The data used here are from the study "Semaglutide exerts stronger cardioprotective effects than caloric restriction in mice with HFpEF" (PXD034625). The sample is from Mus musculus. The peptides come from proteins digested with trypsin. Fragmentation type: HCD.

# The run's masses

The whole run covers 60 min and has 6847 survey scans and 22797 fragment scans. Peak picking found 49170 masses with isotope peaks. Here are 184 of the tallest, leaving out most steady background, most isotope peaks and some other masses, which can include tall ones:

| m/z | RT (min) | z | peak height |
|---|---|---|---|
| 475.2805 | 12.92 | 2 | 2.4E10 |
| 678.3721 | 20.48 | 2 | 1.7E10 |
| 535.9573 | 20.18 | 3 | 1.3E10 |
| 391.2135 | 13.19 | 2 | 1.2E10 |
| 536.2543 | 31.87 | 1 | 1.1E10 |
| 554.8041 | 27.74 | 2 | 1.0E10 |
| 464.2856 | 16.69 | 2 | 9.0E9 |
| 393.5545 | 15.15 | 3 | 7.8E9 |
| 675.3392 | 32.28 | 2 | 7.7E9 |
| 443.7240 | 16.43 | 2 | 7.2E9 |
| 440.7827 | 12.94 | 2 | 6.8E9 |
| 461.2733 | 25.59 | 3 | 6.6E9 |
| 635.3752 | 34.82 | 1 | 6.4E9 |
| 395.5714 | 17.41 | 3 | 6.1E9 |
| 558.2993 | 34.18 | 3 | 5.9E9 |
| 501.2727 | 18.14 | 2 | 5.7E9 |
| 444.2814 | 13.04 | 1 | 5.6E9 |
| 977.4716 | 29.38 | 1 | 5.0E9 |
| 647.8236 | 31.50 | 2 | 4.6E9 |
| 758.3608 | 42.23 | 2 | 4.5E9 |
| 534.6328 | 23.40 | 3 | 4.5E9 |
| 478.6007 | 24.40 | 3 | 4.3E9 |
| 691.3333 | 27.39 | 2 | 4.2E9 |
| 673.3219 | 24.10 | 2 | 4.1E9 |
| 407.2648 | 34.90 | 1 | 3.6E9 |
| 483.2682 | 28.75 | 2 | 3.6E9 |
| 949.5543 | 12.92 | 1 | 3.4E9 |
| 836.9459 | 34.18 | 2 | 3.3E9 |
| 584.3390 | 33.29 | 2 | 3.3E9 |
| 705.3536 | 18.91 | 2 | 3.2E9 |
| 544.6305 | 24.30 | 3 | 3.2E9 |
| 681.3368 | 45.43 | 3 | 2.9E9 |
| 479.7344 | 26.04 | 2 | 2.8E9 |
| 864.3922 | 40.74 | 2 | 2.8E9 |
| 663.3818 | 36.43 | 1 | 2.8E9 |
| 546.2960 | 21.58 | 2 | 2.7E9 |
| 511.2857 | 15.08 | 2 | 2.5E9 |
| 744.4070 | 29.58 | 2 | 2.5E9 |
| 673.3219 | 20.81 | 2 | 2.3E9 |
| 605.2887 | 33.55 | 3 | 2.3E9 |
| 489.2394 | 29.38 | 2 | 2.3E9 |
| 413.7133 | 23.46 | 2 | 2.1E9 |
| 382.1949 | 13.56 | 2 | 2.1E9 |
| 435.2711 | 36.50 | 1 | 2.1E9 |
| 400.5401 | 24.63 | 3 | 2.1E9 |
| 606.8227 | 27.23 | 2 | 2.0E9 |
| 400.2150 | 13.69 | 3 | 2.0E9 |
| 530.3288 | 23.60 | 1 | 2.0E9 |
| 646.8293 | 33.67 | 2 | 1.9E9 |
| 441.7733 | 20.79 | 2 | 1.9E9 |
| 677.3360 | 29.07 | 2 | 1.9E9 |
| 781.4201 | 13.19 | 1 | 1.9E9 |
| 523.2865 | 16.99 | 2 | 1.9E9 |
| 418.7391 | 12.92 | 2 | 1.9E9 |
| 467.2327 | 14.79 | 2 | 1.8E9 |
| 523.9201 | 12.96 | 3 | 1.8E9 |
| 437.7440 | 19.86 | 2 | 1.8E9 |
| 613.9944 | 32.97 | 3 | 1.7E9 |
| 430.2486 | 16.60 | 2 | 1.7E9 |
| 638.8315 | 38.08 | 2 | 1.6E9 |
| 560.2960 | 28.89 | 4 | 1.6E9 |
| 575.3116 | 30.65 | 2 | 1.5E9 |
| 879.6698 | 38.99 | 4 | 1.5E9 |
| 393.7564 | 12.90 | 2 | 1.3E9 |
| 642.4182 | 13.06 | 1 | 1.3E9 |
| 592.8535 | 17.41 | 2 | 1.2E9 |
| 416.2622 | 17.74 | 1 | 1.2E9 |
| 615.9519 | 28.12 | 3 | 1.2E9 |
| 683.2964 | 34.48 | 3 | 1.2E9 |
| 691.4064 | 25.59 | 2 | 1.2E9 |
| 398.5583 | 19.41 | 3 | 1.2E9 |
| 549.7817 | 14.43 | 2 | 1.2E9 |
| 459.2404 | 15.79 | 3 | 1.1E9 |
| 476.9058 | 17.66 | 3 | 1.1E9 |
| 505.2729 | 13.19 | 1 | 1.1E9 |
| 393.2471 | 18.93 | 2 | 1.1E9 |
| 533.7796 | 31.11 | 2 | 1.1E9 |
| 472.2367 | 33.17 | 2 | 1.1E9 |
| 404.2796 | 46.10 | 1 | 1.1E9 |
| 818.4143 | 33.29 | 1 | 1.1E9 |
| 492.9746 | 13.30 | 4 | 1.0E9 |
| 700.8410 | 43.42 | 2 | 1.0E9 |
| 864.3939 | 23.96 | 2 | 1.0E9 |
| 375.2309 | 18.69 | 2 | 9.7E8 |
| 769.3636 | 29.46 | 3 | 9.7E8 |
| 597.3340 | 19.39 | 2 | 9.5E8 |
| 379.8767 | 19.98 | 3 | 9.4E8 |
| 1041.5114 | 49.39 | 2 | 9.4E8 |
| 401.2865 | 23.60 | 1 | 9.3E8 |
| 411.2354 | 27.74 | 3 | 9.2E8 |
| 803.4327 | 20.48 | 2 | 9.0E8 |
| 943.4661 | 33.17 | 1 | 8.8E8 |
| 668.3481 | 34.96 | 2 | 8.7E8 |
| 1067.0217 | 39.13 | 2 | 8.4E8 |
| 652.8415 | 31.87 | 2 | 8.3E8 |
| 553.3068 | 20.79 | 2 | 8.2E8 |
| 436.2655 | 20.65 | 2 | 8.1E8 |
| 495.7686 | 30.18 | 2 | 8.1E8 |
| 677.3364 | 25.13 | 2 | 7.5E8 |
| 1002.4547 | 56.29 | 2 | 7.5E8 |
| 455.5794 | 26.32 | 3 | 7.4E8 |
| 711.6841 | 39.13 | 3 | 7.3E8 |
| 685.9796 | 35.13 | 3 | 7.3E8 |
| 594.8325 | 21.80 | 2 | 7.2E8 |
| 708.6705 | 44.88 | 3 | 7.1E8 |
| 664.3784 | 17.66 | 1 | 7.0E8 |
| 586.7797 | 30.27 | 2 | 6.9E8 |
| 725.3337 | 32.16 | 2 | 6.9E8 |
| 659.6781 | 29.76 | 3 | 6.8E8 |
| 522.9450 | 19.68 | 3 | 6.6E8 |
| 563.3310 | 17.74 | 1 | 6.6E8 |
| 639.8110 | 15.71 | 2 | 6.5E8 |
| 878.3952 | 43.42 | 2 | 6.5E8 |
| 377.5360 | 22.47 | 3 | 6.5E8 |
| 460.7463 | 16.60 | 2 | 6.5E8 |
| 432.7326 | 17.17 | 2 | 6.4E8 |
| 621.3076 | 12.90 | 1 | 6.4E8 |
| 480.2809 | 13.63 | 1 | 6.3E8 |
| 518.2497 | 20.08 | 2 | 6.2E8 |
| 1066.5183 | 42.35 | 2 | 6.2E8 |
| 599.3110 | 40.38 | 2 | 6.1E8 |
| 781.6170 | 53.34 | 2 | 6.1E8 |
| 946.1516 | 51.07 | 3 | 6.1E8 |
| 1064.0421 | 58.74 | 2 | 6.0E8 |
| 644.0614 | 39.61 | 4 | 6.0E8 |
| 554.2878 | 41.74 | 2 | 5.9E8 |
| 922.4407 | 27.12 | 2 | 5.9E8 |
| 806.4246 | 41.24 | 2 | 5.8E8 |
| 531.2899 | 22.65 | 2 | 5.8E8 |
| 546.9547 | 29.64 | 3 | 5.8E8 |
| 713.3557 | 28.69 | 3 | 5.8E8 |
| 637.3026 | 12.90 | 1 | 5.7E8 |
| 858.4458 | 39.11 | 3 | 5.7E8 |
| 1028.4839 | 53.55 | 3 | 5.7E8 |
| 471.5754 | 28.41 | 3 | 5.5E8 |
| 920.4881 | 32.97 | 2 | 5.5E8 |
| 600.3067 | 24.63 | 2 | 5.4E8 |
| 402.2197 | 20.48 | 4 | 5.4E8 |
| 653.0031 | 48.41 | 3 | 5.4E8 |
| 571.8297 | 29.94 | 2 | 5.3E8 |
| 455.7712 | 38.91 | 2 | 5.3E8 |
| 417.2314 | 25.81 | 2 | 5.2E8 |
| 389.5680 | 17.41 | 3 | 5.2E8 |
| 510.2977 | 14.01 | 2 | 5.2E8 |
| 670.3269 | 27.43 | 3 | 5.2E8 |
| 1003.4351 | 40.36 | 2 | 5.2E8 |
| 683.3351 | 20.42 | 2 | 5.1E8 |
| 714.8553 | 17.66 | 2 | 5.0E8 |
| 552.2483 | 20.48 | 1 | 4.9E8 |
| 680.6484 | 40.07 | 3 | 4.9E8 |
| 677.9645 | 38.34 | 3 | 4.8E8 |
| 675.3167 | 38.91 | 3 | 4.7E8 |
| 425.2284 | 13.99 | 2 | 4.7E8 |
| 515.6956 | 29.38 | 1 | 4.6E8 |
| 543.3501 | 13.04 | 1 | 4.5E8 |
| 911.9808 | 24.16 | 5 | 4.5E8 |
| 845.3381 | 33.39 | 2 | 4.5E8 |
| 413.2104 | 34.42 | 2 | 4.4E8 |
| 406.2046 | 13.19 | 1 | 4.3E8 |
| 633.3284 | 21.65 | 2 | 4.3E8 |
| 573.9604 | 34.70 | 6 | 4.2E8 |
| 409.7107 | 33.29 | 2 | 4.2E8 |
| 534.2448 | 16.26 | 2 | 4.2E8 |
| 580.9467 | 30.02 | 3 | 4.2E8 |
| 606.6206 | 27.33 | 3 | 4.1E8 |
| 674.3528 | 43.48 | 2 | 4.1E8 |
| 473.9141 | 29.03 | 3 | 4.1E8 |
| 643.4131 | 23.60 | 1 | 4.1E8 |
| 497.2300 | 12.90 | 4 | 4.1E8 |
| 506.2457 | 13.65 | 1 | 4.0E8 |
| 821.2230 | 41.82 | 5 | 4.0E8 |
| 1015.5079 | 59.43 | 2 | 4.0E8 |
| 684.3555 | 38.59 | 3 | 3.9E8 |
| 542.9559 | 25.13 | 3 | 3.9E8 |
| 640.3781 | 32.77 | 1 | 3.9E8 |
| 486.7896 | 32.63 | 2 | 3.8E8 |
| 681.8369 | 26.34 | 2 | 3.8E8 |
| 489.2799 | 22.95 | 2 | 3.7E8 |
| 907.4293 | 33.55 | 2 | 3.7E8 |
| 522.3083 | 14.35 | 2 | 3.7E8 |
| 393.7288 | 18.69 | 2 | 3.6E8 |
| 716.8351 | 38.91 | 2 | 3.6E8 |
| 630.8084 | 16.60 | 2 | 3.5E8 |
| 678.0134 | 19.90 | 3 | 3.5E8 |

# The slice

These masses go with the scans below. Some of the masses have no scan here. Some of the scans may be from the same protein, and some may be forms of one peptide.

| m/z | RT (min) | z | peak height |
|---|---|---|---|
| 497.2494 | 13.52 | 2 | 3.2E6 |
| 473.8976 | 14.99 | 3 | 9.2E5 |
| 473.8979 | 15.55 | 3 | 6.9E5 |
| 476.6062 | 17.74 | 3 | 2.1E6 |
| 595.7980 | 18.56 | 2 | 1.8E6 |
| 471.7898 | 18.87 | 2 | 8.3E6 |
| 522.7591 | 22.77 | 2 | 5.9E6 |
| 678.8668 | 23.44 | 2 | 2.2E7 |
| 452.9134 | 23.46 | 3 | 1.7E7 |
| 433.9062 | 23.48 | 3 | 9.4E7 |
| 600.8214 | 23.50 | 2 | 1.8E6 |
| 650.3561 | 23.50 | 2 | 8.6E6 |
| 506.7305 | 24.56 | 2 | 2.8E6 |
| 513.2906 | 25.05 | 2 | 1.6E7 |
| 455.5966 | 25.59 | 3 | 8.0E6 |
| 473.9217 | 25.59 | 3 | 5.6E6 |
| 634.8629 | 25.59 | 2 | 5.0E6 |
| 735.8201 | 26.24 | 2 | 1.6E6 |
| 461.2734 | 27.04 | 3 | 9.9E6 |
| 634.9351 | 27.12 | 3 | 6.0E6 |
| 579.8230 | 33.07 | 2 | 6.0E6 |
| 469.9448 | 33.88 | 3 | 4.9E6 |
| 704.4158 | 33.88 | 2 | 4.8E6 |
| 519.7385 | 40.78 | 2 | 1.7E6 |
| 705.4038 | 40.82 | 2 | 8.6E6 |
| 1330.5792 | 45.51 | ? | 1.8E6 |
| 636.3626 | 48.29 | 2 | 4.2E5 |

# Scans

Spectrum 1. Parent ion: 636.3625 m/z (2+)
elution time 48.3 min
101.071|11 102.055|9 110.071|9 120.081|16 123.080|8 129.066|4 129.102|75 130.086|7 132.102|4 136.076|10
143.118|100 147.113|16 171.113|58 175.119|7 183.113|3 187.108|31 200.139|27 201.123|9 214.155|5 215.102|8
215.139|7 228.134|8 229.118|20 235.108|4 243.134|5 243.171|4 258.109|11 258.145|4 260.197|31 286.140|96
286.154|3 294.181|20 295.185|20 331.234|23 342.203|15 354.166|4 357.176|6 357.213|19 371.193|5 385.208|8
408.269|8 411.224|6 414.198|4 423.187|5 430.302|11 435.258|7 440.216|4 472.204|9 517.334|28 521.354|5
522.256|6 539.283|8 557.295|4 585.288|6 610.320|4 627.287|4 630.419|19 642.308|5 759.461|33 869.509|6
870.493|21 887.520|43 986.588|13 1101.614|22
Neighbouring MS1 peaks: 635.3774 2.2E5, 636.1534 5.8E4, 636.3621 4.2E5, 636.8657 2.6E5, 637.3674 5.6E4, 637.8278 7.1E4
Hits:
1. GLDVQEISVAKL 99%
From: Plasminogen (Plg, P20918)
Fragment ions: [(132.102, "y1"), (260.197, "y2"), (331.234, "y3"), (430.302, "y4"), (517.334, "y5"), (630.419, "y6"), (759.461, "y7"), (887.520, "y8"), (986.588, "y9"), (1101.614, "y10"), (171.113, "b2"), (286.140, "b3"), (385.208, "b4"), (642.308, "b6"), (243.171, "y2-NH3"), (869.509, "y8-H2O"), (870.493, "y8-NH3"), (435.258, "y8-H2O^2"), (143.118, "a2"), (258.145, "a3"), (357.213, "a4"), (183.113, "int. IS-H2O"), (187.108, "int. SV"), (200.139, "int. AK"), (201.123, "int. IS"), (215.102, "int. DV"), (215.139, "int. EI-CO"), (228.134, "int. VQ"), (229.118, "int. LD"), (243.134, "int. EI"), (258.109, "int. QE"), (357.176, "int. VQE"), (371.193, "int. QEI"), (472.204, "int. DVQE"), (101.071, "Imm-Q"), (102.055, "Imm-E")]

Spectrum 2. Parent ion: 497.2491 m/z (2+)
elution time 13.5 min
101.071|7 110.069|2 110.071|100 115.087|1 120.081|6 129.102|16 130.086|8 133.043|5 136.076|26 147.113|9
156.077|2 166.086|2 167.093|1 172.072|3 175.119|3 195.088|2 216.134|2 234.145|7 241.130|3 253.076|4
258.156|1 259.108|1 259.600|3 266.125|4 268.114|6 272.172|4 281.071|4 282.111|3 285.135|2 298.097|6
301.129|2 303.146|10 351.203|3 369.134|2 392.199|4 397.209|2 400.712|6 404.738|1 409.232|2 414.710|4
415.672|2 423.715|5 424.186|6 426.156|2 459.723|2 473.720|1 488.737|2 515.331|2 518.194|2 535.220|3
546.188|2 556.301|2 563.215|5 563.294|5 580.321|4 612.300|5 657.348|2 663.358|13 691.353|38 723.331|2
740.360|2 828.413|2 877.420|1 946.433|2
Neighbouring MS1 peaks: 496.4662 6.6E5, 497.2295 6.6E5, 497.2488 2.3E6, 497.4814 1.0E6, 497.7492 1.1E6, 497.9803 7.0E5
Hits:
1. TRFTGQHF 85%
2. anything else 15%
From: Plasminogen (Plg, P20918)
Fragment ions: [(166.086, "y1"), (303.146, "y2"), (258.156, "b2"), (563.294, "b5"), (691.353, "b6"), (828.413, "b7"), (414.710, "b7^2"), (285.135, "y2-H2O"), (241.130, "b2-NH3"), (663.358, "a6"), (488.737, "precursor-NH3^2"), (266.125, "int. QH"), (101.071, "Imm-Q"), (110.071, "Imm-H"), (120.081, "Imm-F")]

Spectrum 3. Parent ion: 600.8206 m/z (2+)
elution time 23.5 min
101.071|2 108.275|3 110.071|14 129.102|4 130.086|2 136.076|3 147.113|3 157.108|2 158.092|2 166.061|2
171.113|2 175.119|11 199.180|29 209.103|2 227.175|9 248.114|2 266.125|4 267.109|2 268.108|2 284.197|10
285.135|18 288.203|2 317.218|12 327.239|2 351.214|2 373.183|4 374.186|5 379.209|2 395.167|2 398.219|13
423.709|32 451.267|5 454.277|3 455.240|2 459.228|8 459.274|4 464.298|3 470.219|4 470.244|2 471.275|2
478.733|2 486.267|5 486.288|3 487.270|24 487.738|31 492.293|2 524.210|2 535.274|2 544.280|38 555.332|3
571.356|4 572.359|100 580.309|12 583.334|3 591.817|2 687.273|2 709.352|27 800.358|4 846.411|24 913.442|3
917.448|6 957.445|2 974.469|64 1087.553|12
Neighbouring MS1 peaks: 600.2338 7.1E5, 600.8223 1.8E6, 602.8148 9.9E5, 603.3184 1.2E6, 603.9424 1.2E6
Hits:
1. ILGAHEEYIR 99%
From: Plasminogen (Plg, P20918)
Fragment ions: [(175.119, "y1"), (288.203, "y2"), (451.267, "y3"), (580.309, "y4"), (709.352, "y5"), (846.411, "y6"), (423.709, "y6^2"), (917.448, "y7"), (459.228, "y7^2"), (974.469, "y8"), (487.738, "y8^2"), (1087.553, "y9"), (544.280, "y9^2"), (227.175, "b2"), (284.197, "b3"), (492.293, "b5"), (913.442, "b8"), (157.108, "y1-H2O"), (158.092, "y1-NH3"), (957.445, "y8-NH3"), (478.733, "y8-H2O^2"), (535.274, "y9-H2O^2"), (199.180, "a2"), (464.298, "a5"), (591.817, "precursor-H2O^2"), (171.113, "int. LG"), (209.103, "int. AH"), (266.125, "int. GAH"), (267.109, "int. HE"), (379.209, "int. LGAH"), (395.167, "int. GAHE"), (110.071, "Imm-H"), (136.076, "Imm-Y")]

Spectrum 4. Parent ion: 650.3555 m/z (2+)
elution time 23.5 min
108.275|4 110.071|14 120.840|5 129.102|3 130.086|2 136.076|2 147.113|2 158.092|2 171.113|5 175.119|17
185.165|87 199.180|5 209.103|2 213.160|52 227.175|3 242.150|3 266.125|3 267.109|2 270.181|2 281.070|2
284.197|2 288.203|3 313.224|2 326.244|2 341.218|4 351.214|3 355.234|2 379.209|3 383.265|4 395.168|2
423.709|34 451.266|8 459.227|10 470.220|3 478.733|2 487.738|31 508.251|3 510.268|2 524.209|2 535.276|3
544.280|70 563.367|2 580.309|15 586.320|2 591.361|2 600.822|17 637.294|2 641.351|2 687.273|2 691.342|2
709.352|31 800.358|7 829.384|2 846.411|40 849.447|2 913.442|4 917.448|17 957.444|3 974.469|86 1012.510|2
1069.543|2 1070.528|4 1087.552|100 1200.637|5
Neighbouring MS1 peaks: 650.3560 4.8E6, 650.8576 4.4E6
Relative to scan 3, this peptide measures about 99.07 Da heavier. The two peak together, so the shorter may have broken off the longer in the ion source. Recurring here: scan 3's y6, y6^2, y7, y7^2, y8, y8^2, y9 and y9^2. Shifted by that mass: scan 3's b2 to 326.244 (b3 here), b3 to 383.265 (b4 here), b5 to 591.361 (b6 here), b8 to 1012.510 (b9 here).
Hits:
1. VILGAHEEYIR 99%
From: Plasminogen (Plg, P20918)
Fragment ions: [(175.119, "y1"), (288.203, "y2"), (451.266, "y3"), (580.309, "y4"), (709.352, "y5"), (846.411, "y6"), (423.709, "y6^2"), (917.448, "y7"), (459.227, "y7^2"), (974.469, "y8"), (487.738, "y8^2"), (1087.552, "y9"), (544.280, "y9^2"), (1200.637, "y10"), (600.822, "y10^2"), (213.160, "b2"), (326.244, "b3"), (383.265, "b4"), (591.361, "b6"), (849.447, "b8"), (1012.510, "b9"), (158.092, "y1-NH3"), (691.342, "y5-H2O"), (829.384, "y6-NH3"), (957.444, "y8-NH3"), (478.733, "y8-H2O^2"), (1069.543, "y9-H2O"), (1070.528, "y9-NH3"), (535.276, "y9-H2O^2"), (185.165, "a2"), (563.367, "a6"), (641.351, "precursor-H2O^2"), (171.113, "int. LG"), (199.180, "int. IL-CO"), (209.103, "int. AH"), (227.175, "int. IL"), (242.150, "int. LGA"), (266.125, "int. GAH"), (267.109, "int. HE"), (284.197, "int. ILG"), (355.234, "int. ILGA"), (379.209, "int. LGAH"), (395.168, "int. GAHE"), (110.071, "Imm-H"), (136.076, "Imm-Y")]

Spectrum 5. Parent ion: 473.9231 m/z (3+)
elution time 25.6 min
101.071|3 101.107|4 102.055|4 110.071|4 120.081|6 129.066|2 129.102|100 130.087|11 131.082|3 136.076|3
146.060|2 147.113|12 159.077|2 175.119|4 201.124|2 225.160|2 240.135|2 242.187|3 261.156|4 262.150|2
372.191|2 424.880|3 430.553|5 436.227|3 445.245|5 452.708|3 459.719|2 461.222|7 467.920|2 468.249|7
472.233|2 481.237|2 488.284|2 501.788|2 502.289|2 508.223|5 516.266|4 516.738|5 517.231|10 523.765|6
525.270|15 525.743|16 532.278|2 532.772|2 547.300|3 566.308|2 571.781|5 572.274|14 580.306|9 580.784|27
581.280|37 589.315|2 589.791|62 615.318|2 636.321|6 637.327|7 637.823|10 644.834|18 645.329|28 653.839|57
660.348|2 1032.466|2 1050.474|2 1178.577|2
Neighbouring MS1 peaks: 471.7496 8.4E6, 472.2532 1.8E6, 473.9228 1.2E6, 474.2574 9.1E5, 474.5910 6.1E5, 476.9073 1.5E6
Hits: unassigned

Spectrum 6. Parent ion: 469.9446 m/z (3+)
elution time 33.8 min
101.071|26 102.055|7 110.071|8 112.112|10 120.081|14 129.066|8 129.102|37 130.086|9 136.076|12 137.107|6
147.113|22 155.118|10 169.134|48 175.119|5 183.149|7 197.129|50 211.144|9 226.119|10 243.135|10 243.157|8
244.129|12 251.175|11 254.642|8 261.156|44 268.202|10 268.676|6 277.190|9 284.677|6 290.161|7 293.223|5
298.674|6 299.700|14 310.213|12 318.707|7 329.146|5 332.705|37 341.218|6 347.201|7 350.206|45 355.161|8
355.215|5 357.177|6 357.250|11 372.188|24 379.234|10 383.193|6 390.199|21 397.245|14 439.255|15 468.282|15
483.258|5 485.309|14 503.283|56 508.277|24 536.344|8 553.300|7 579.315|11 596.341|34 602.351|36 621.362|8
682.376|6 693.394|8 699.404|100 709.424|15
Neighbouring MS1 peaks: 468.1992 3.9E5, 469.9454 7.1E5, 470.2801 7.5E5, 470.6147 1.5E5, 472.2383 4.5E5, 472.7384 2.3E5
Hits:
1. (+26)-LKEAQLPVIENK 80%
2. anything else 20%
From: Plasminogen (Plg, P20918), if the peptide is right
Fragment ions: [(147.113, "y1"), (261.156, "y2"), (390.199, "y3"), (503.283, "y4"), (602.351, "y5"), (699.404, "y6"), (350.206, "y6^2"), (268.202, "b2"), (397.245, "b3"), (468.282, "b4"), (596.341, "b5"), (298.674, "b5^2"), (709.424, "b6"), (355.215, "b6^2"), (129.102, "y1-H2O"), (130.086, "y1-NH3"), (244.129, "y2-NH3"), (372.188, "y3-H2O"), (682.376, "y6-NH3"), (251.175, "b2-NH3"), (379.234, "b3-H2O"), (579.315, "b5-NH3"), (290.161, "b5-NH3^2"), (112.112, "a1"), (169.134, "int. PV-CO"), (183.149, "int. LP-CO"), (197.129, "int. PV"), (211.144, "int. LP"), (243.135, "int. IE"), (310.213, "int. LPV"), (329.146, "int. EAQ"), (357.177, "int. IEN"), (439.255, "int. PVIE"), (553.300, "int. PVIEN"), (101.071, "Imm-Q"), (102.055, "Imm-E")]

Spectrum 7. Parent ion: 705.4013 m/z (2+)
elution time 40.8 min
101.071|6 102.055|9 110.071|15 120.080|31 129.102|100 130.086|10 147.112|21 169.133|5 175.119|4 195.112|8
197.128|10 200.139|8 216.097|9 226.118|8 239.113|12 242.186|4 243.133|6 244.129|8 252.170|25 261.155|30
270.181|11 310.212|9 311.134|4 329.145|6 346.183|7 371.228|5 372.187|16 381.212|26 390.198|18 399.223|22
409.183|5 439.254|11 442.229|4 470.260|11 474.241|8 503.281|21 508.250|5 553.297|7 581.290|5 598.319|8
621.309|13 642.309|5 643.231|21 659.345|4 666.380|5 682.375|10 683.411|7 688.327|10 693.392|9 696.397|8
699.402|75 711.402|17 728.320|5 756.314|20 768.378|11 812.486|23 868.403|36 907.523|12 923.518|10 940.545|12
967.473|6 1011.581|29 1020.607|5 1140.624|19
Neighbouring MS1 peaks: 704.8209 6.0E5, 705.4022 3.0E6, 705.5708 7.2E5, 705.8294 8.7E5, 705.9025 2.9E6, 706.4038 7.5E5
Hits:
1. (fo)-LKEAQLPVIENK 90%
From: Plasminogen (Plg, P20918)
Fragment ions: [(147.112, "y1"), (261.155, "y2"), (390.198, "y3"), (503.281, "y4"), (699.402, "y6"), (812.486, "y7"), (940.545, "y8"), (1011.581, "y9"), (1140.624, "y10"), (270.181, "b2"), (399.223, "b3"), (470.260, "b4"), (598.319, "b5"), (711.402, "b6"), (907.523, "b8"), (1020.607, "b9"), (129.102, "y1-H2O"), (130.086, "y1-NH3"), (244.129, "y2-NH3"), (372.187, "y3-H2O"), (682.375, "y6-NH3"), (923.518, "y8-NH3"), (252.170, "b2-H2O"), (381.212, "b3-H2O"), (581.290, "b5-NH3"), (693.392, "b6-H2O"), (242.186, "a2"), (371.228, "a3"), (683.411, "a6"), (696.397, "precursor-H2O^2"), (169.133, "int. PV-CO"), (197.128, "int. PV"), (243.133, "int. IE"), (310.212, "int. LPV"), (311.134, "int. EAQ-H2O"), (329.145, "int. EAQ"), (439.254, "int. PVIE"), (442.229, "int. EAQL"), (553.297, "int. PVIEN"), (101.071, "Imm-Q"), (102.055, "Imm-E")]

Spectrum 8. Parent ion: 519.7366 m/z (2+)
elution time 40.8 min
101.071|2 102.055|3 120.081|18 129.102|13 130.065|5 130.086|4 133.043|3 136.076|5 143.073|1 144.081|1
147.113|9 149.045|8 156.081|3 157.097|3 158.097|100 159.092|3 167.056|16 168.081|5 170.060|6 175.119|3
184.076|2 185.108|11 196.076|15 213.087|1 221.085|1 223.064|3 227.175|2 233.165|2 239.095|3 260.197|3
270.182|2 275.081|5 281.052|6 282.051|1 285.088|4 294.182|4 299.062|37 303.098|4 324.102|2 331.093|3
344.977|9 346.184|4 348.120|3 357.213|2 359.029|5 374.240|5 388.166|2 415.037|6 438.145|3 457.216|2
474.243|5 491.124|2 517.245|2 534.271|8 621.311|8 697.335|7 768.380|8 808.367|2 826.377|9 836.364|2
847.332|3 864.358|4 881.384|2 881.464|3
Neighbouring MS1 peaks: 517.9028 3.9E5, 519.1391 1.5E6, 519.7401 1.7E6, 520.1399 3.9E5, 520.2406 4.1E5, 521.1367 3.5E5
Hits:
1. (+26)-WEYC(cam)NLK 40%
2. anything else 60%
From: Plasminogen (Plg, P20918), if the peptide is right
Fragment ions: [(147.113, "y1"), (260.197, "y2"), (374.240, "y3"), (534.271, "y4"), (697.335, "y5"), (826.377, "y6"), (129.102, "y1-H2O"), (130.086, "y1-NH3"), (357.213, "y3-NH3"), (517.245, "y4-NH3"), (808.367, "y6-H2O"), (185.108, "a1"), (102.055, "Imm-E"), (133.043, "Imm-C(cam)"), (136.076, "Imm-Y"), (159.092, "Imm-W")]

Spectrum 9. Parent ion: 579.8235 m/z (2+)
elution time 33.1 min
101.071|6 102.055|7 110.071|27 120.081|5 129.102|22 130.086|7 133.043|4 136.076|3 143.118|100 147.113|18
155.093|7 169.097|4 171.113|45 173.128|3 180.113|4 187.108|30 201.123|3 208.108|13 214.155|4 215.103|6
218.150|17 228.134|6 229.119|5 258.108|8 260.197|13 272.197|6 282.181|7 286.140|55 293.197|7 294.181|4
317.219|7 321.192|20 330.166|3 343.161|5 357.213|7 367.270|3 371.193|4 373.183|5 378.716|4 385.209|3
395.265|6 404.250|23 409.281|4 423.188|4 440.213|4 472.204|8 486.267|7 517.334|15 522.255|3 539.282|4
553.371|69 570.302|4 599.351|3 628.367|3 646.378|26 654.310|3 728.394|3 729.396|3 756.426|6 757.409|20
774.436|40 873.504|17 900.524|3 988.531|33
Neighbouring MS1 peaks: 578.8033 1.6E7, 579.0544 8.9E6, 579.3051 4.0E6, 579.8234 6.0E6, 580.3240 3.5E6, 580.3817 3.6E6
Relative to scan 1, the neutral mass is about 113.08 Da lighter. Recurring here: scan 1's b2, b3 and b4. Moved by the same mass: scan 1's y3 to 218.150 (y2 here), y4 to 317.219 (y3 here), y5 to 404.250 (y4 here), y6 to 517.334 (y5 here), y7 to 646.378 (y6 here).
Hits:
1. GLDVQEISVAK 99%
From: Plasminogen (Plg, P20918)
Fragment ions: [(147.113, "y1"), (218.150, "y2"), (317.219, "y3"), (404.250, "y4"), (517.334, "y5"), (646.378, "y6"), (774.436, "y7"), (873.504, "y8"), (988.531, "y9"), (171.113, "b2"), (286.140, "b3"), (385.209, "b4"), (129.102, "y1-H2O"), (130.086, "y1-NH3"), (201.123, "y2-NH3"), (628.367, "y6-H2O"), (756.426, "y7-H2O"), (757.409, "y7-NH3"), (378.716, "y7-H2O^2"), (143.118, "a2"), (357.213, "a4"), (169.097, "int. SV-H2O"), (187.108, "int. SV"), (215.103, "int. DV"), (228.134, "int. VQ"), (229.119, "int. LD"), (258.108, "int. QE"), (330.166, "int. EIS"), (343.161, "int. DVQ"), (371.193, "int. QEI"), (472.204, "int. DVQE"), (101.071, "Imm-Q"), (102.055, "Imm-E")]

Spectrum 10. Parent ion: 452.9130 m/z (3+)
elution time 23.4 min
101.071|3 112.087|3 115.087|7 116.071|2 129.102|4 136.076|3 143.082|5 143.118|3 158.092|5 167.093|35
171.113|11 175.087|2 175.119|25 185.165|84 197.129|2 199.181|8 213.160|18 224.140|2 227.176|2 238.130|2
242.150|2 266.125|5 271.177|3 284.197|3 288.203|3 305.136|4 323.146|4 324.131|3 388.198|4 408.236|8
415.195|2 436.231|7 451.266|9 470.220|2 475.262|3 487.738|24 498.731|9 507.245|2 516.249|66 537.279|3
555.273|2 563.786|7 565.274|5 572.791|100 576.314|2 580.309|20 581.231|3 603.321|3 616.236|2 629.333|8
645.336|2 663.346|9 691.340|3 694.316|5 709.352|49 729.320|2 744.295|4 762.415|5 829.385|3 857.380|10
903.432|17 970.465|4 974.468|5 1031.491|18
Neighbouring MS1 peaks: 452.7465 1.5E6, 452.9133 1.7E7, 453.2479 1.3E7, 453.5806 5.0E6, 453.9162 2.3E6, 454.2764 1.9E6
Against scan 4, this peptide measures about 57.02 Da heavier. Recurring here: that scan's b2, y1, y2, y3, y4 and y5. Moved by the same mass, divided by the ion's charge: scan 4's y6 to 903.432, y7 to 974.468, y7^2 to 487.738, y8 to 1031.491, y8^2 to 516.249.
Hits:
1. VILGAH(cam)EEYIR 90%
From: Plasminogen (Plg, P20918)
Fragment ions: [(175.119, "y1"), (288.203, "y2"), (451.266, "y3"), (580.309, "y4"), (709.352, "y5"), (903.432, "y6"), (974.468, "y7"), (487.738, "y7^2"), (1031.491, "y8"), (516.249, "y8^2"), (572.791, "y9^2"), (629.333, "y10^2"), (213.160, "b2"), (158.092, "y1-NH3"), (271.177, "y2-NH3"), (691.340, "y5-H2O"), (507.245, "y8-H2O^2"), (563.786, "y9-H2O^2"), (185.165, "a2"), (143.118, "int. LG-CO"), (171.113, "int. LG"), (199.181, "int. IL-CO"), (227.176, "int. IL"), (238.130, "int. AH(cam)-CO"), (242.150, "int. LGA"), (266.125, "int. AH(cam)"), (284.197, "int. ILG"), (323.146, "int. GAH(cam)"), (324.131, "int. H(cam)E"), (436.231, "int. LGAH(cam)"), (616.236, "int. H(cam)EEY"), (112.087, "Imm-R-NH3"), (136.076, "Imm-Y")]

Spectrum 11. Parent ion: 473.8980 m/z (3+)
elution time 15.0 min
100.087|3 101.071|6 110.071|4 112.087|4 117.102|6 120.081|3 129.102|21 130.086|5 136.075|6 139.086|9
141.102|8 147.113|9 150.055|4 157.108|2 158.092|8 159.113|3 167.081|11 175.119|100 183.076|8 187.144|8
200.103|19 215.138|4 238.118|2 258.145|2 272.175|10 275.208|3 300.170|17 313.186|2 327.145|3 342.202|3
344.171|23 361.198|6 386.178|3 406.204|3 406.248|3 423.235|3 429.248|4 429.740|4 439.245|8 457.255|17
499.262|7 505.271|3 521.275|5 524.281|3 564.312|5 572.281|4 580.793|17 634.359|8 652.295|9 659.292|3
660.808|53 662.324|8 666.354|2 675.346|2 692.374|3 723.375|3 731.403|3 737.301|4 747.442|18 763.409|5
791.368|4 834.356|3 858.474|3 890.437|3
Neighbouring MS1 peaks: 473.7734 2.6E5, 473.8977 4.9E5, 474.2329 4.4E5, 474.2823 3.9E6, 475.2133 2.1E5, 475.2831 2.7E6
Hits:
1. VC(cam)NRVEYLNN(-nh3)R 35%
2. VC(cam)NRVEYLN(-nh3)NR 35%
3. anything else 30%
From: Plasminogen (Plg, P20918), if the peptide is right
Fragment ions (top candidate): [(175.119, "y1"), (386.178, "y3"), (499.262, "y4"), (662.324, "y5"), (791.368, "y6"), (890.437, "y7"), (580.793, "y9^2"), (660.808, "y10^2"), (157.108, "y1-H2O"), (158.092, "y1-NH3"), (572.281, "y9-NH3^2"), (652.295, "y10-NH3^2"), (112.087, "Imm-R-NH3"), (136.075, "Imm-Y")]

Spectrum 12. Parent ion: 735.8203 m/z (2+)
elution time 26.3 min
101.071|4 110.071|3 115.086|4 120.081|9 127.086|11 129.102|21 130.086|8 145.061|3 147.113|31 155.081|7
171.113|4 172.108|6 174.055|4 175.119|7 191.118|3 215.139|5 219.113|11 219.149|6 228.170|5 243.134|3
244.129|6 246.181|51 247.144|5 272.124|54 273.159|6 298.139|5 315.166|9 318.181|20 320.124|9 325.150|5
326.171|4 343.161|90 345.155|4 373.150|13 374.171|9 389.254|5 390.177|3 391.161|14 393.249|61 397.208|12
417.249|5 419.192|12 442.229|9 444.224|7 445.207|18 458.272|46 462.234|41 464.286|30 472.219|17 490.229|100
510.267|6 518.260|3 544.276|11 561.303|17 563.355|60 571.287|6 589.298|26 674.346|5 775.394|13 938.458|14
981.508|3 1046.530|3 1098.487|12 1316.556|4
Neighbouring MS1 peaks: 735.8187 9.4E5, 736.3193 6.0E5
Hits:
1. GPW(diox)C(cam)YTTDPSVR 40%
2. anything else 60%
From: Plasminogen (Plg, P20918), if the peptide is right
Fragment ions: [(175.119, "y1"), (458.272, "y4"), (674.346, "y6"), (775.394, "y7"), (938.458, "y8"), (1098.487, "y9"), (1316.556, "y10"), (155.081, "b2"), (373.150, "b3"), (127.086, "a2"), (345.155, "a3")]

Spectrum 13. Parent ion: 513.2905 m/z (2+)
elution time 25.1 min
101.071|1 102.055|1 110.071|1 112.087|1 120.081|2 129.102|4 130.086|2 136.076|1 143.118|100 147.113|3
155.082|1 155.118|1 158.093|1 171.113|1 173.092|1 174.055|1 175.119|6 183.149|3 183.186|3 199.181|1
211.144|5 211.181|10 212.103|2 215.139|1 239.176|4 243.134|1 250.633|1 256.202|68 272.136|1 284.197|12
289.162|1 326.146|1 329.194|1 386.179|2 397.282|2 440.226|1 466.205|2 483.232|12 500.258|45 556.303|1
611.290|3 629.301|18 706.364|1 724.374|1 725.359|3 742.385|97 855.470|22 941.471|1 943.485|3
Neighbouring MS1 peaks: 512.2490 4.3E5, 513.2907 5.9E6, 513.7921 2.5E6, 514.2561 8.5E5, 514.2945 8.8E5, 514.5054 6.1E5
Hits:
1. (cam)-LILEPNNR 85%
2. anything else 15%
From: Plasminogen (Plg, P20918)
Fragment ions: [(175.119, "y1"), (289.162, "y2"), (500.258, "y4"), (250.633, "y4^2"), (629.301, "y5"), (742.385, "y6"), (855.470, "y7"), (171.113, "b1"), (284.197, "b2"), (397.282, "b3"), (158.093, "y1-NH3"), (272.136, "y2-NH3"), (386.179, "y3-NH3"), (483.232, "y4-NH3"), (611.290, "y5-H2O"), (724.374, "y6-H2O"), (725.359, "y6-NH3"), (143.118, "a1"), (256.202, "a2"), (212.103, "int. PN"), (215.139, "int. LE-CO"), (243.134, "int. LE"), (326.146, "int. PNN"), (102.055, "Imm-E"), (112.087, "Imm-R-NH3")]

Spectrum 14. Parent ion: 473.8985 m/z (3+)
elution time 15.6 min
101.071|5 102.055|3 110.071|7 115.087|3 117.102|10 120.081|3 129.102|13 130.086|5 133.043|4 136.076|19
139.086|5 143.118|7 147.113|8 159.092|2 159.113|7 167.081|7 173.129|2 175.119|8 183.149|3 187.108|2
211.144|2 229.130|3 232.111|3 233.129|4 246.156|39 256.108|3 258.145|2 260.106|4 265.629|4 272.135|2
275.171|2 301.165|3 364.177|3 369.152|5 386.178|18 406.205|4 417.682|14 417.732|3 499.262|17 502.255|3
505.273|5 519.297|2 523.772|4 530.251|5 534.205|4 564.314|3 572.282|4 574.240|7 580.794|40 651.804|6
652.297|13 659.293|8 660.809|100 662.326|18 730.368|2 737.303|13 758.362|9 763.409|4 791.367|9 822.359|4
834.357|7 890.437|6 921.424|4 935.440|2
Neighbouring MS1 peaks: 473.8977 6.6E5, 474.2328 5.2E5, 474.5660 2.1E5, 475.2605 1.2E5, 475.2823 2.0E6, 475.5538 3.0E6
Hits:
1. VC(cam)NRVEYLN(-nh3)NR 40%
2. VC(cam)NRVEYLNN(-nh3)R 35%
3. anything else 25%
From: Plasminogen (Plg, P20918), if the peptide is right
Fragment ions (top candidate): [(175.119, "y1"), (386.178, "y3"), (499.262, "y4"), (662.326, "y5"), (791.367, "y6"), (890.437, "y7"), (523.772, "y8^2"), (580.794, "y9^2"), (660.809, "y10^2"), (260.106, "b2"), (530.251, "b4"), (265.629, "b4^2"), (758.362, "b6"), (921.424, "b7"), (272.135, "y2-NH3"), (369.152, "y3-NH3"), (572.282, "y9-NH3^2"), (651.804, "y10-H2O^2"), (652.297, "y10-NH3^2"), (232.111, "a2"), (502.255, "a4"), (730.368, "a6"), (102.055, "Imm-E"), (133.043, "Imm-C(cam)"), (136.076, "Imm-Y")]

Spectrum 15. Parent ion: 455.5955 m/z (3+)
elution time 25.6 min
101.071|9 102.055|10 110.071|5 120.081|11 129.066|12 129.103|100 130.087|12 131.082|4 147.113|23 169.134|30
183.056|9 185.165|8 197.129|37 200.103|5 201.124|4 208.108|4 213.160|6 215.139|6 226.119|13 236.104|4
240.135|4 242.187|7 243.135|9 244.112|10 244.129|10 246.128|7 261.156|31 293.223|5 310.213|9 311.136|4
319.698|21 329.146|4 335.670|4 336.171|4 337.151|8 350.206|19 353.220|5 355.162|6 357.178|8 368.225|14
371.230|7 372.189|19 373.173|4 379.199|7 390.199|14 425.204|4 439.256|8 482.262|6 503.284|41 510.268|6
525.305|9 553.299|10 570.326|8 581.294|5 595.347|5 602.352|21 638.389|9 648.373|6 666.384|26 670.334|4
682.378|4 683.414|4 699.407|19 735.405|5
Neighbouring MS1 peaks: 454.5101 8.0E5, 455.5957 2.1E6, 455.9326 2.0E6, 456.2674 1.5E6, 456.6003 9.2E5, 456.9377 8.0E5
Relative to scan 7, this peptide measures about 45.02 Da lighter. Recurring here: that scan's y1, y2, y3, y4 and y6. Shifted by that mass: scan 7's b5 to 553.299, b6 to 666.384.
Hits:
1. LKEAQ(-nh3)LPVIENK 65%
2. anything else 35%
From: Plasminogen (Plg, P20918), if the peptide is right
Fragment ions: [(147.113, "y1"), (261.156, "y2"), (131.082, "y2^2"), (390.199, "y3"), (503.284, "y4"), (602.352, "y5"), (699.407, "y6"), (350.206, "y6^2"), (242.187, "b2"), (371.230, "b3"), (553.299, "b5"), (666.384, "b6"), (129.103, "y1-H2O"), (130.087, "y1-NH3"), (244.129, "y2-NH3"), (372.189, "y3-H2O"), (373.173, "y3-NH3"), (682.378, "y6-NH3"), (353.220, "b3-H2O"), (648.373, "b6-H2O"), (525.305, "a5"), (638.389, "a6"), (310.213, "int. LPV"), (357.178, "int. IEN"), (425.204, "int. EAQ(-nh3)L"), (439.256, "int. PVIE"), (102.055, "Imm-E")]

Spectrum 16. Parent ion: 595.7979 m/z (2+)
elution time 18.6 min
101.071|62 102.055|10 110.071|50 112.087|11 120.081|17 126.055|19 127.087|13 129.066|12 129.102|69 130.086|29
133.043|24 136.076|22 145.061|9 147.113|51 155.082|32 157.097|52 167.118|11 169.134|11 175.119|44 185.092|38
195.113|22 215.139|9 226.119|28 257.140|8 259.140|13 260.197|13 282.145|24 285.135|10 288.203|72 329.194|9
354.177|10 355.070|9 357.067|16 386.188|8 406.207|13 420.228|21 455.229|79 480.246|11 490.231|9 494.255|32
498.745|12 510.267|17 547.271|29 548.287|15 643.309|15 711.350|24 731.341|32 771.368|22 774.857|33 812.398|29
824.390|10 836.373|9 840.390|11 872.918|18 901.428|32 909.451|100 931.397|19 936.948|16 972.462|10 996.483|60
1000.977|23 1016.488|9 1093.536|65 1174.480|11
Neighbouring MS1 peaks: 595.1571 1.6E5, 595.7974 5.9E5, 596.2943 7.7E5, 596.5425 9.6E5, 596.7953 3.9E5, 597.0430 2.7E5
Hits:
1. PPSPTYQC(cam)LK 99%
From: Plasminogen (Plg, P20918)
Fragment ions: [(147.113, "y1"), (260.197, "y2"), (420.228, "y3"), (548.287, "y4"), (711.350, "y5"), (812.398, "y6"), (909.451, "y7"), (455.229, "y7^2"), (996.483, "y8"), (498.745, "y8^2"), (1093.536, "y9"), (547.271, "y9^2"), (195.113, "b2"), (282.145, "b3"), (480.246, "b5"), (643.309, "b6"), (771.368, "b7"), (931.397, "b8"), (129.102, "y1-H2O"), (130.086, "y1-NH3"), (490.231, "y8-NH3^2"), (167.118, "a2"), (157.097, "int. PS-CO"), (185.092, "int. PS"), (101.071, "Imm-Q"), (133.043, "Imm-C(cam)"), (136.076, "Imm-Y")]

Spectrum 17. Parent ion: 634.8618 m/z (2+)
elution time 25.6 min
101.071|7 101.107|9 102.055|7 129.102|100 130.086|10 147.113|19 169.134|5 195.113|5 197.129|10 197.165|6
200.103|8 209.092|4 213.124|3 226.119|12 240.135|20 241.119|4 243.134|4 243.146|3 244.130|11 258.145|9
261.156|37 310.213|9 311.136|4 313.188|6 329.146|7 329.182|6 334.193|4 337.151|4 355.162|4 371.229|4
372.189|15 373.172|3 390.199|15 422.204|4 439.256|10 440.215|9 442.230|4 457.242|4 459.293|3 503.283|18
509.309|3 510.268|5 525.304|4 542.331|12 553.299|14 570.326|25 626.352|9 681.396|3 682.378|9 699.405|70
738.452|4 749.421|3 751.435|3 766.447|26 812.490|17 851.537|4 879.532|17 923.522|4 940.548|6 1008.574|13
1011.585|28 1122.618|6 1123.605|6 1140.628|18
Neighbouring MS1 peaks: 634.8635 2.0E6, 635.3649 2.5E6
Against scan 7, the neutral mass is about 141.08 Da lighter. Recurring here: scan 7's y2, y3, y4, y6, y7, y8, y9 and y10. Moved by the same mass: that scan's b3 to 258.145 (b2 here), b4 to 329.182 (b3 here), b5 to 457.242 (b4 here), b6 to 570.326 (b5 here), b8 to 766.447 (b7 here).
Hits:
1. KEAQLPVIENK 99%
From: Plasminogen (Plg, P20918)
Fragment ions: [(147.113, "y1"), (261.156, "y2"), (390.199, "y3"), (503.283, "y4"), (699.405, "y6"), (812.490, "y7"), (940.548, "y8"), (1011.585, "y9"), (1140.628, "y10"), (258.145, "b2"), (329.182, "b3"), (457.242, "b4"), (570.326, "b5"), (334.193, "b6^2"), (766.447, "b7"), (879.532, "b8"), (1008.574, "b9"), (1122.618, "b10"), (129.102, "y1-H2O"), (130.086, "y1-NH3"), (243.146, "y2-H2O"), (244.130, "y2-NH3"), (372.189, "y3-H2O"), (373.172, "y3-NH3"), (681.396, "y6-H2O"), (682.378, "y6-NH3"), (923.522, "y8-NH3"), (1123.605, "y10-NH3"), (240.135, "b2-H2O"), (241.119, "b2-NH3"), (440.215, "b4-NH3"), (553.299, "b5-NH3"), (749.421, "b7-NH3"), (101.107, "a1"), (542.331, "a5"), (738.452, "a7"), (851.537, "a8"), (626.352, "precursor-NH3^2"), (169.134, "int. PV-CO"), (197.129, "int. PV"), (200.103, "int. AQ"), (243.134, "int. IE"), (310.213, "int. LPV"), (311.136, "int. EAQ-H2O"), (313.188, "int. AQL"), (329.146, "int. EAQ"), (439.256, "int. PVIE"), (442.230, "int. EAQL"), (101.071, "Imm-Q"), (102.055, "Imm-E")]

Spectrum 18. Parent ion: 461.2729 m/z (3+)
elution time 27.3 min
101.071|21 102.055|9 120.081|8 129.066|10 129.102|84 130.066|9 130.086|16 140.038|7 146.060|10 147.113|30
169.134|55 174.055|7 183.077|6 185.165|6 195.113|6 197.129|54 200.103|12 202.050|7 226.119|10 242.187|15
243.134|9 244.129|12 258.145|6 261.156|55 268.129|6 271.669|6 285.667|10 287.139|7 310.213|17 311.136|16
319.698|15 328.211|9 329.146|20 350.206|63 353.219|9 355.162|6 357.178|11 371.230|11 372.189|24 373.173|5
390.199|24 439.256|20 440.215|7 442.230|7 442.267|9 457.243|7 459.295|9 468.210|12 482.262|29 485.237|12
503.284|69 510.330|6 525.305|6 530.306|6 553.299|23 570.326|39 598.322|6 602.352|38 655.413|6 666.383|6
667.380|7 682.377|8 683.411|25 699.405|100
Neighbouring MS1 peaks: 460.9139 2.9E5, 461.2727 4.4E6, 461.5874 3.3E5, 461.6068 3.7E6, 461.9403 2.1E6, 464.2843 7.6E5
Relative to scan 7, the neutral mass is about 27.99 Da lighter. Shared peaks include scan 7's y1, y2, y3, y4 and y6. Moved by the same mass: that scan's b2 to 242.187, b3 to 371.230, b4 to 442.267, b5 to 570.326, b6 to 683.411.
Hits:
1. LKEAQLPVIENK 99%
From: Plasminogen (Plg, P20918)
Fragment ions: [(147.113, "y1"), (261.156, "y2"), (390.199, "y3"), (503.284, "y4"), (602.352, "y5"), (699.405, "y6"), (350.206, "y6^2"), (242.187, "b2"), (371.230, "b3"), (442.267, "b4"), (570.326, "b5"), (285.667, "b5^2"), (683.411, "b6"), (129.102, "y1-H2O"), (130.086, "y1-NH3"), (244.129, "y2-NH3"), (372.189, "y3-H2O"), (373.173, "y3-NH3"), (682.377, "y6-NH3"), (353.219, "b3-H2O"), (553.299, "b5-NH3"), (666.383, "b6-NH3"), (655.413, "a6"), (169.134, "int. PV-CO"), (197.129, "int. PV"), (200.103, "int. AQ"), (243.134, "int. IE"), (258.145, "int. KE"), (310.213, "int. LPV"), (311.136, "int. EAQ-H2O"), (329.146, "int. EAQ"), (357.178, "int. IEN"), (439.256, "int. PVIE"), (442.230, "int. EAQL"), (457.243, "int. KEAQ"), (101.071, "Imm-Q"), (102.055, "Imm-E")]

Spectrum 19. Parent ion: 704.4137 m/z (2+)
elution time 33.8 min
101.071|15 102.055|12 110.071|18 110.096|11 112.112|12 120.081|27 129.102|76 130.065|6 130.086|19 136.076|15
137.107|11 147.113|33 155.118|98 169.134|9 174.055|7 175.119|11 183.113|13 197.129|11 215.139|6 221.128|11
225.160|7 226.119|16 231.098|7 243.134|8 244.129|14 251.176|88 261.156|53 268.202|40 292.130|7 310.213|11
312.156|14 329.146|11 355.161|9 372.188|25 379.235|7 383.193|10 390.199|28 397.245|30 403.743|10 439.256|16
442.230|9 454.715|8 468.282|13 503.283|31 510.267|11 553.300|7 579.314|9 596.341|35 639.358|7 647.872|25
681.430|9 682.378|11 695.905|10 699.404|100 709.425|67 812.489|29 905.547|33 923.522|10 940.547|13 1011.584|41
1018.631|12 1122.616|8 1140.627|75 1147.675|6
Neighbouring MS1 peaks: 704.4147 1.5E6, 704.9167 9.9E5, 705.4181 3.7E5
Relative to scan 18, this peptide measures about 26.02 Da heavier. The peaks in common include scan 18's y1, y2, y3, y4 and y6. Moved by the same mass: scan 18's b2 to 268.202, b3 to 397.245, b4 to 468.282, b5 to 596.341, b6 to 709.425.
Hits:
1. (+26)-LKEAQLPVIENK 90%
From: Plasminogen (Plg, P20918)
Fragment ions: [(147.113, "y1"), (261.156, "y2"), (390.199, "y3"), (503.283, "y4"), (699.404, "y6"), (812.489, "y7"), (940.547, "y8"), (1011.584, "y9"), (1140.627, "y10"), (268.202, "b2"), (397.245, "b3"), (468.282, "b4"), (596.341, "b5"), (709.425, "b6"), (403.743, "b7^2"), (905.547, "b8"), (1018.631, "b9"), (1147.675, "b10"), (129.102, "y1-H2O"), (130.086, "y1-NH3"), (244.129, "y2-NH3"), (372.188, "y3-H2O"), (682.378, "y6-NH3"), (923.522, "y8-NH3"), (1122.616, "y10-H2O"), (251.176, "b2-NH3"), (379.235, "b3-H2O"), (579.314, "b5-NH3"), (112.112, "a1"), (681.430, "a6"), (695.905, "precursor-NH3^2"), (169.134, "int. PV-CO"), (197.129, "int. PV"), (215.139, "int. IE-CO"), (243.134, "int. IE"), (310.213, "int. LPV"), (329.146, "int. EAQ"), (439.256, "int. PVIE"), (442.230, "int. EAQL"), (553.300, "int. PVIEN"), (101.071, "Imm-Q"), (102.055, "Imm-E")]

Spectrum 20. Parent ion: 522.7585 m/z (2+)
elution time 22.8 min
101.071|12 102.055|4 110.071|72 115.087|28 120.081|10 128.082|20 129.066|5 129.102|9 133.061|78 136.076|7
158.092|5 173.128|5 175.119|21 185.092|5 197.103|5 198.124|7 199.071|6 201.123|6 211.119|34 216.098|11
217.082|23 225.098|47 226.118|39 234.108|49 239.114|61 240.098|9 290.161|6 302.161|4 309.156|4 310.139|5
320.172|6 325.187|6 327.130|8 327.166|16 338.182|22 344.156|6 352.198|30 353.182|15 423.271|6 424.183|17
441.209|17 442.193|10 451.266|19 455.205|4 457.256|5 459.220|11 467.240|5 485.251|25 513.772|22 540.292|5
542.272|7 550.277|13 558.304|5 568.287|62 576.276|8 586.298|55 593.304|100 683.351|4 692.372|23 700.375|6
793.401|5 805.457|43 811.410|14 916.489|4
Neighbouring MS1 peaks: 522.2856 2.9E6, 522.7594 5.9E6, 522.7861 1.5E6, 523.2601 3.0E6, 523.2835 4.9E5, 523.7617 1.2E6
Hits:
1. HSIFTPQTN 99%
From: Plasminogen (Plg, P20918)
Fragment ions: [(133.061, "y1"), (234.108, "y2"), (459.220, "y4"), (225.098, "b2"), (338.182, "b3"), (485.251, "b4"), (586.298, "b5"), (683.351, "b6"), (811.410, "b7"), (216.098, "y2-H2O"), (217.082, "y2-NH3"), (344.156, "y3-H2O"), (441.209, "y4-H2O"), (442.193, "y4-NH3"), (320.172, "b3-H2O"), (467.240, "b4-H2O"), (568.287, "b5-H2O"), (793.401, "b7-H2O"), (197.103, "a2"), (457.256, "a4"), (558.304, "a5"), (173.128, "int. SI-CO"), (198.124, "int. PQ-CO"), (201.123, "int. SI"), (226.118, "int. PQ"), (309.156, "int. TPQ-H2O"), (327.166, "int. TPQ"), (101.071, "Imm-Q"), (110.071, "Imm-H"), (120.081, "Imm-F")]

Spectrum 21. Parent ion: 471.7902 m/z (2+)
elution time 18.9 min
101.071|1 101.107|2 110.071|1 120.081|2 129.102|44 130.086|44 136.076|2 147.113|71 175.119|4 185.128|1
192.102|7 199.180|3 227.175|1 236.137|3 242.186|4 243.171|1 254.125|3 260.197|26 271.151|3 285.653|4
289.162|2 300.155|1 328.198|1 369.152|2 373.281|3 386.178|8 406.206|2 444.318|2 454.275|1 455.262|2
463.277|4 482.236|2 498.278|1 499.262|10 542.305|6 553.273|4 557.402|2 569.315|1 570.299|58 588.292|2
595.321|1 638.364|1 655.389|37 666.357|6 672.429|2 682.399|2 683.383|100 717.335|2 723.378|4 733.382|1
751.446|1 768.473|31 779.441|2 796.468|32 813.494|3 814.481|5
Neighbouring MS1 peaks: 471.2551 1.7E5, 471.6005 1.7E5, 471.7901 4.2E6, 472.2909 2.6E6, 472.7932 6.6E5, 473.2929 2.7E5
Hits:
1. NRDIALLK 99%
From: Plasminogen (Plg, P20918)
Fragment ions: [(147.113, "y1"), (260.197, "y2"), (373.281, "y3"), (444.318, "y4"), (557.402, "y5"), (672.429, "y6"), (271.151, "b2"), (386.178, "b3"), (499.262, "b4"), (570.299, "b5"), (285.653, "b5^2"), (683.383, "b6"), (796.468, "b7"), (129.102, "y1-H2O"), (130.086, "y1-NH3"), (242.186, "y2-H2O"), (243.171, "y2-NH3"), (254.125, "b2-NH3"), (369.152, "b3-NH3"), (482.236, "b4-NH3"), (553.273, "b5-NH3"), (666.357, "b6-NH3"), (779.441, "b7-NH3"), (542.305, "a5"), (655.389, "a6"), (768.473, "a7"), (463.277, "precursor-NH3^2"), (185.128, "int. IA"), (199.180, "int. LL-CO"), (227.175, "int. LL"), (300.155, "int. DIA"), (101.107, "Imm-K")]

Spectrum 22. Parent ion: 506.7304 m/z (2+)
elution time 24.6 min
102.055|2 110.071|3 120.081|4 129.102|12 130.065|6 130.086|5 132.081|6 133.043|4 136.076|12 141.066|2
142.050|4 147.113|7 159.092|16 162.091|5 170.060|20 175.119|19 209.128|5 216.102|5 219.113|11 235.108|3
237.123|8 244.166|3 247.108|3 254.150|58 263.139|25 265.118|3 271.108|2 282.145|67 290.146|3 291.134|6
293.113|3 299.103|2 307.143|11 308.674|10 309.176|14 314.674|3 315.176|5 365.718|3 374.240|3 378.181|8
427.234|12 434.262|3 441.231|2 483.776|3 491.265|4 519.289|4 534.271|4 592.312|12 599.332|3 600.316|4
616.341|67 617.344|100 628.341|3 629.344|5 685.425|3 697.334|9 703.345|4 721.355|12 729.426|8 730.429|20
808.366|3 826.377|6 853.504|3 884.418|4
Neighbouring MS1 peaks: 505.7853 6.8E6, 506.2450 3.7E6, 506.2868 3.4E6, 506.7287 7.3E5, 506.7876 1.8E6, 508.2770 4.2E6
Hits:
1. WEYC(cam)NLK 90%
From: Plasminogen (Plg, P20918)
Fragment ions: [(147.113, "y1"), (374.240, "y3"), (534.271, "y4"), (697.334, "y5"), (826.377, "y6"), (129.102, "y1-H2O"), (130.086, "y1-NH3"), (808.366, "y6-H2O"), (102.055, "Imm-E"), (133.043, "Imm-C(cam)"), (136.076, "Imm-Y"), (159.092, "Imm-W")]

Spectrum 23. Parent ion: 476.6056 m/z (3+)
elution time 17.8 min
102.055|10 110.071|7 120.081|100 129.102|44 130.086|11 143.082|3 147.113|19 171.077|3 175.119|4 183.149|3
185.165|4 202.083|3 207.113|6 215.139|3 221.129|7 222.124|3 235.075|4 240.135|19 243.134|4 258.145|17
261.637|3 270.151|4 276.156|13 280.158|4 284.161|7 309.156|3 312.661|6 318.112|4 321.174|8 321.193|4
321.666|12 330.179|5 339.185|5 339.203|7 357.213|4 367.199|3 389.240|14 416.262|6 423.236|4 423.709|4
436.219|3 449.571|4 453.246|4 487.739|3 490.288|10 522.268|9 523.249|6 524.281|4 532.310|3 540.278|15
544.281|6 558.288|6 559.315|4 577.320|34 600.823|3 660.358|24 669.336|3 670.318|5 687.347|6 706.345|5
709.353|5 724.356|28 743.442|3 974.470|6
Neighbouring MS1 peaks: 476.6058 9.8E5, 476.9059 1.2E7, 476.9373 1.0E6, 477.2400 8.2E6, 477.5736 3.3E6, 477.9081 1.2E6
Compared with scan 4, the neutral mass is about 128.10 Da heavier. Recurring here: that scan's y1, y5, y6^2, y8, y8^2, y9^2 and y10^2.
Hits:
1. KVILGAHEEYIR 85%
2. anything else 15%
From: Plasminogen (Plg, P20918)
Fragment ions: [(175.119, "y1"), (709.353, "y5"), (423.709, "y6^2"), (974.470, "y8"), (487.739, "y8^2"), (544.281, "y9^2"), (600.823, "y10^2"), (102.055, "Imm-E"), (110.071, "Imm-H")]

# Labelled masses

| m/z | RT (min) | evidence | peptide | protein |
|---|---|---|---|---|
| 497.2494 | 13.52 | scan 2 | TRFTGQHF | Plg |
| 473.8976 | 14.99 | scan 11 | VC(cam)NRVEYLNN(-nh3)R (only a guess) | Plg, if the peptide is right |
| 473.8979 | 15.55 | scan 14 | VC(cam)NRVEYLN(-nh3)NR (only a guess) | Plg, if the peptide is right |
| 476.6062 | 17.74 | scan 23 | KVILGAHEEYIR | Plg |
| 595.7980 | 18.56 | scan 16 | PPSPTYQC(cam)LK | Plg |
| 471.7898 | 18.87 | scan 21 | NRDIALLK | Plg |
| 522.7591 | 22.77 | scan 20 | HSIFTPQTN | Plg |
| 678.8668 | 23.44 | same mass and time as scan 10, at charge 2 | VILGAH(cam)EEYIR | Plg |
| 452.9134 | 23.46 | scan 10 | VILGAH(cam)EEYIR | Plg |
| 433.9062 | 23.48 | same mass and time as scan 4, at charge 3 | VILGAHEEYIR | Plg |
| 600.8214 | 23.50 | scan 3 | ILGAHEEYIR | Plg |
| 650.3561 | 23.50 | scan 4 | VILGAHEEYIR | Plg |
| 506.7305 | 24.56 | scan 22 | WEYC(cam)NLK | Plg |
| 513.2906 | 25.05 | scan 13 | (cam)-LILEPNNR | Plg |
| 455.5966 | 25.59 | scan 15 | LKEAQ(-nh3)LPVIENK (uncertain) | Plg, if the peptide is right |
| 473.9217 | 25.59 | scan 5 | unassigned | - |
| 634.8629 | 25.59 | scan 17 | KEAQLPVIENK | Plg |
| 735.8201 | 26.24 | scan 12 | GPW(diox)C(cam)YTTDPSVR (only a guess) | Plg, if the peptide is right |
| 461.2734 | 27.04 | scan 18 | LKEAQLPVIENK | Plg |
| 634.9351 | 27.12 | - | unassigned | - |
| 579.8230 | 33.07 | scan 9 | GLDVQEISVAK | Plg |
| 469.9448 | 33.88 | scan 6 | (+26)-LKEAQLPVIENK (uncertain) | Plg, if the peptide is right |
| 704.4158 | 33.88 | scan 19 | (+26)-LKEAQLPVIENK | Plg |
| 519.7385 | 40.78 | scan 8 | (+26)-WEYC(cam)NLK (only a guess) | Plg, if the peptide is right |
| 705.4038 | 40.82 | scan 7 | (fo)-LKEAQLPVIENK | Plg |
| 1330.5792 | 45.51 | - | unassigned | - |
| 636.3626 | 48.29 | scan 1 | GLDVQEISVAKL | Plg |

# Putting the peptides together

- Scans 1, 2, 3, 4, 7, 9, 10, 13, 16, 17, 18, 19, 20, 21, 22 and 23: 13 peptides of Plasminogen (Plg, P20918). These scans cover residues 268-277, 446-452, 513-521, 601-608, 636-672 and 718-729 of its 812 residues. Scans 6, 8, 11, 12, 14 and 15 may belong here too.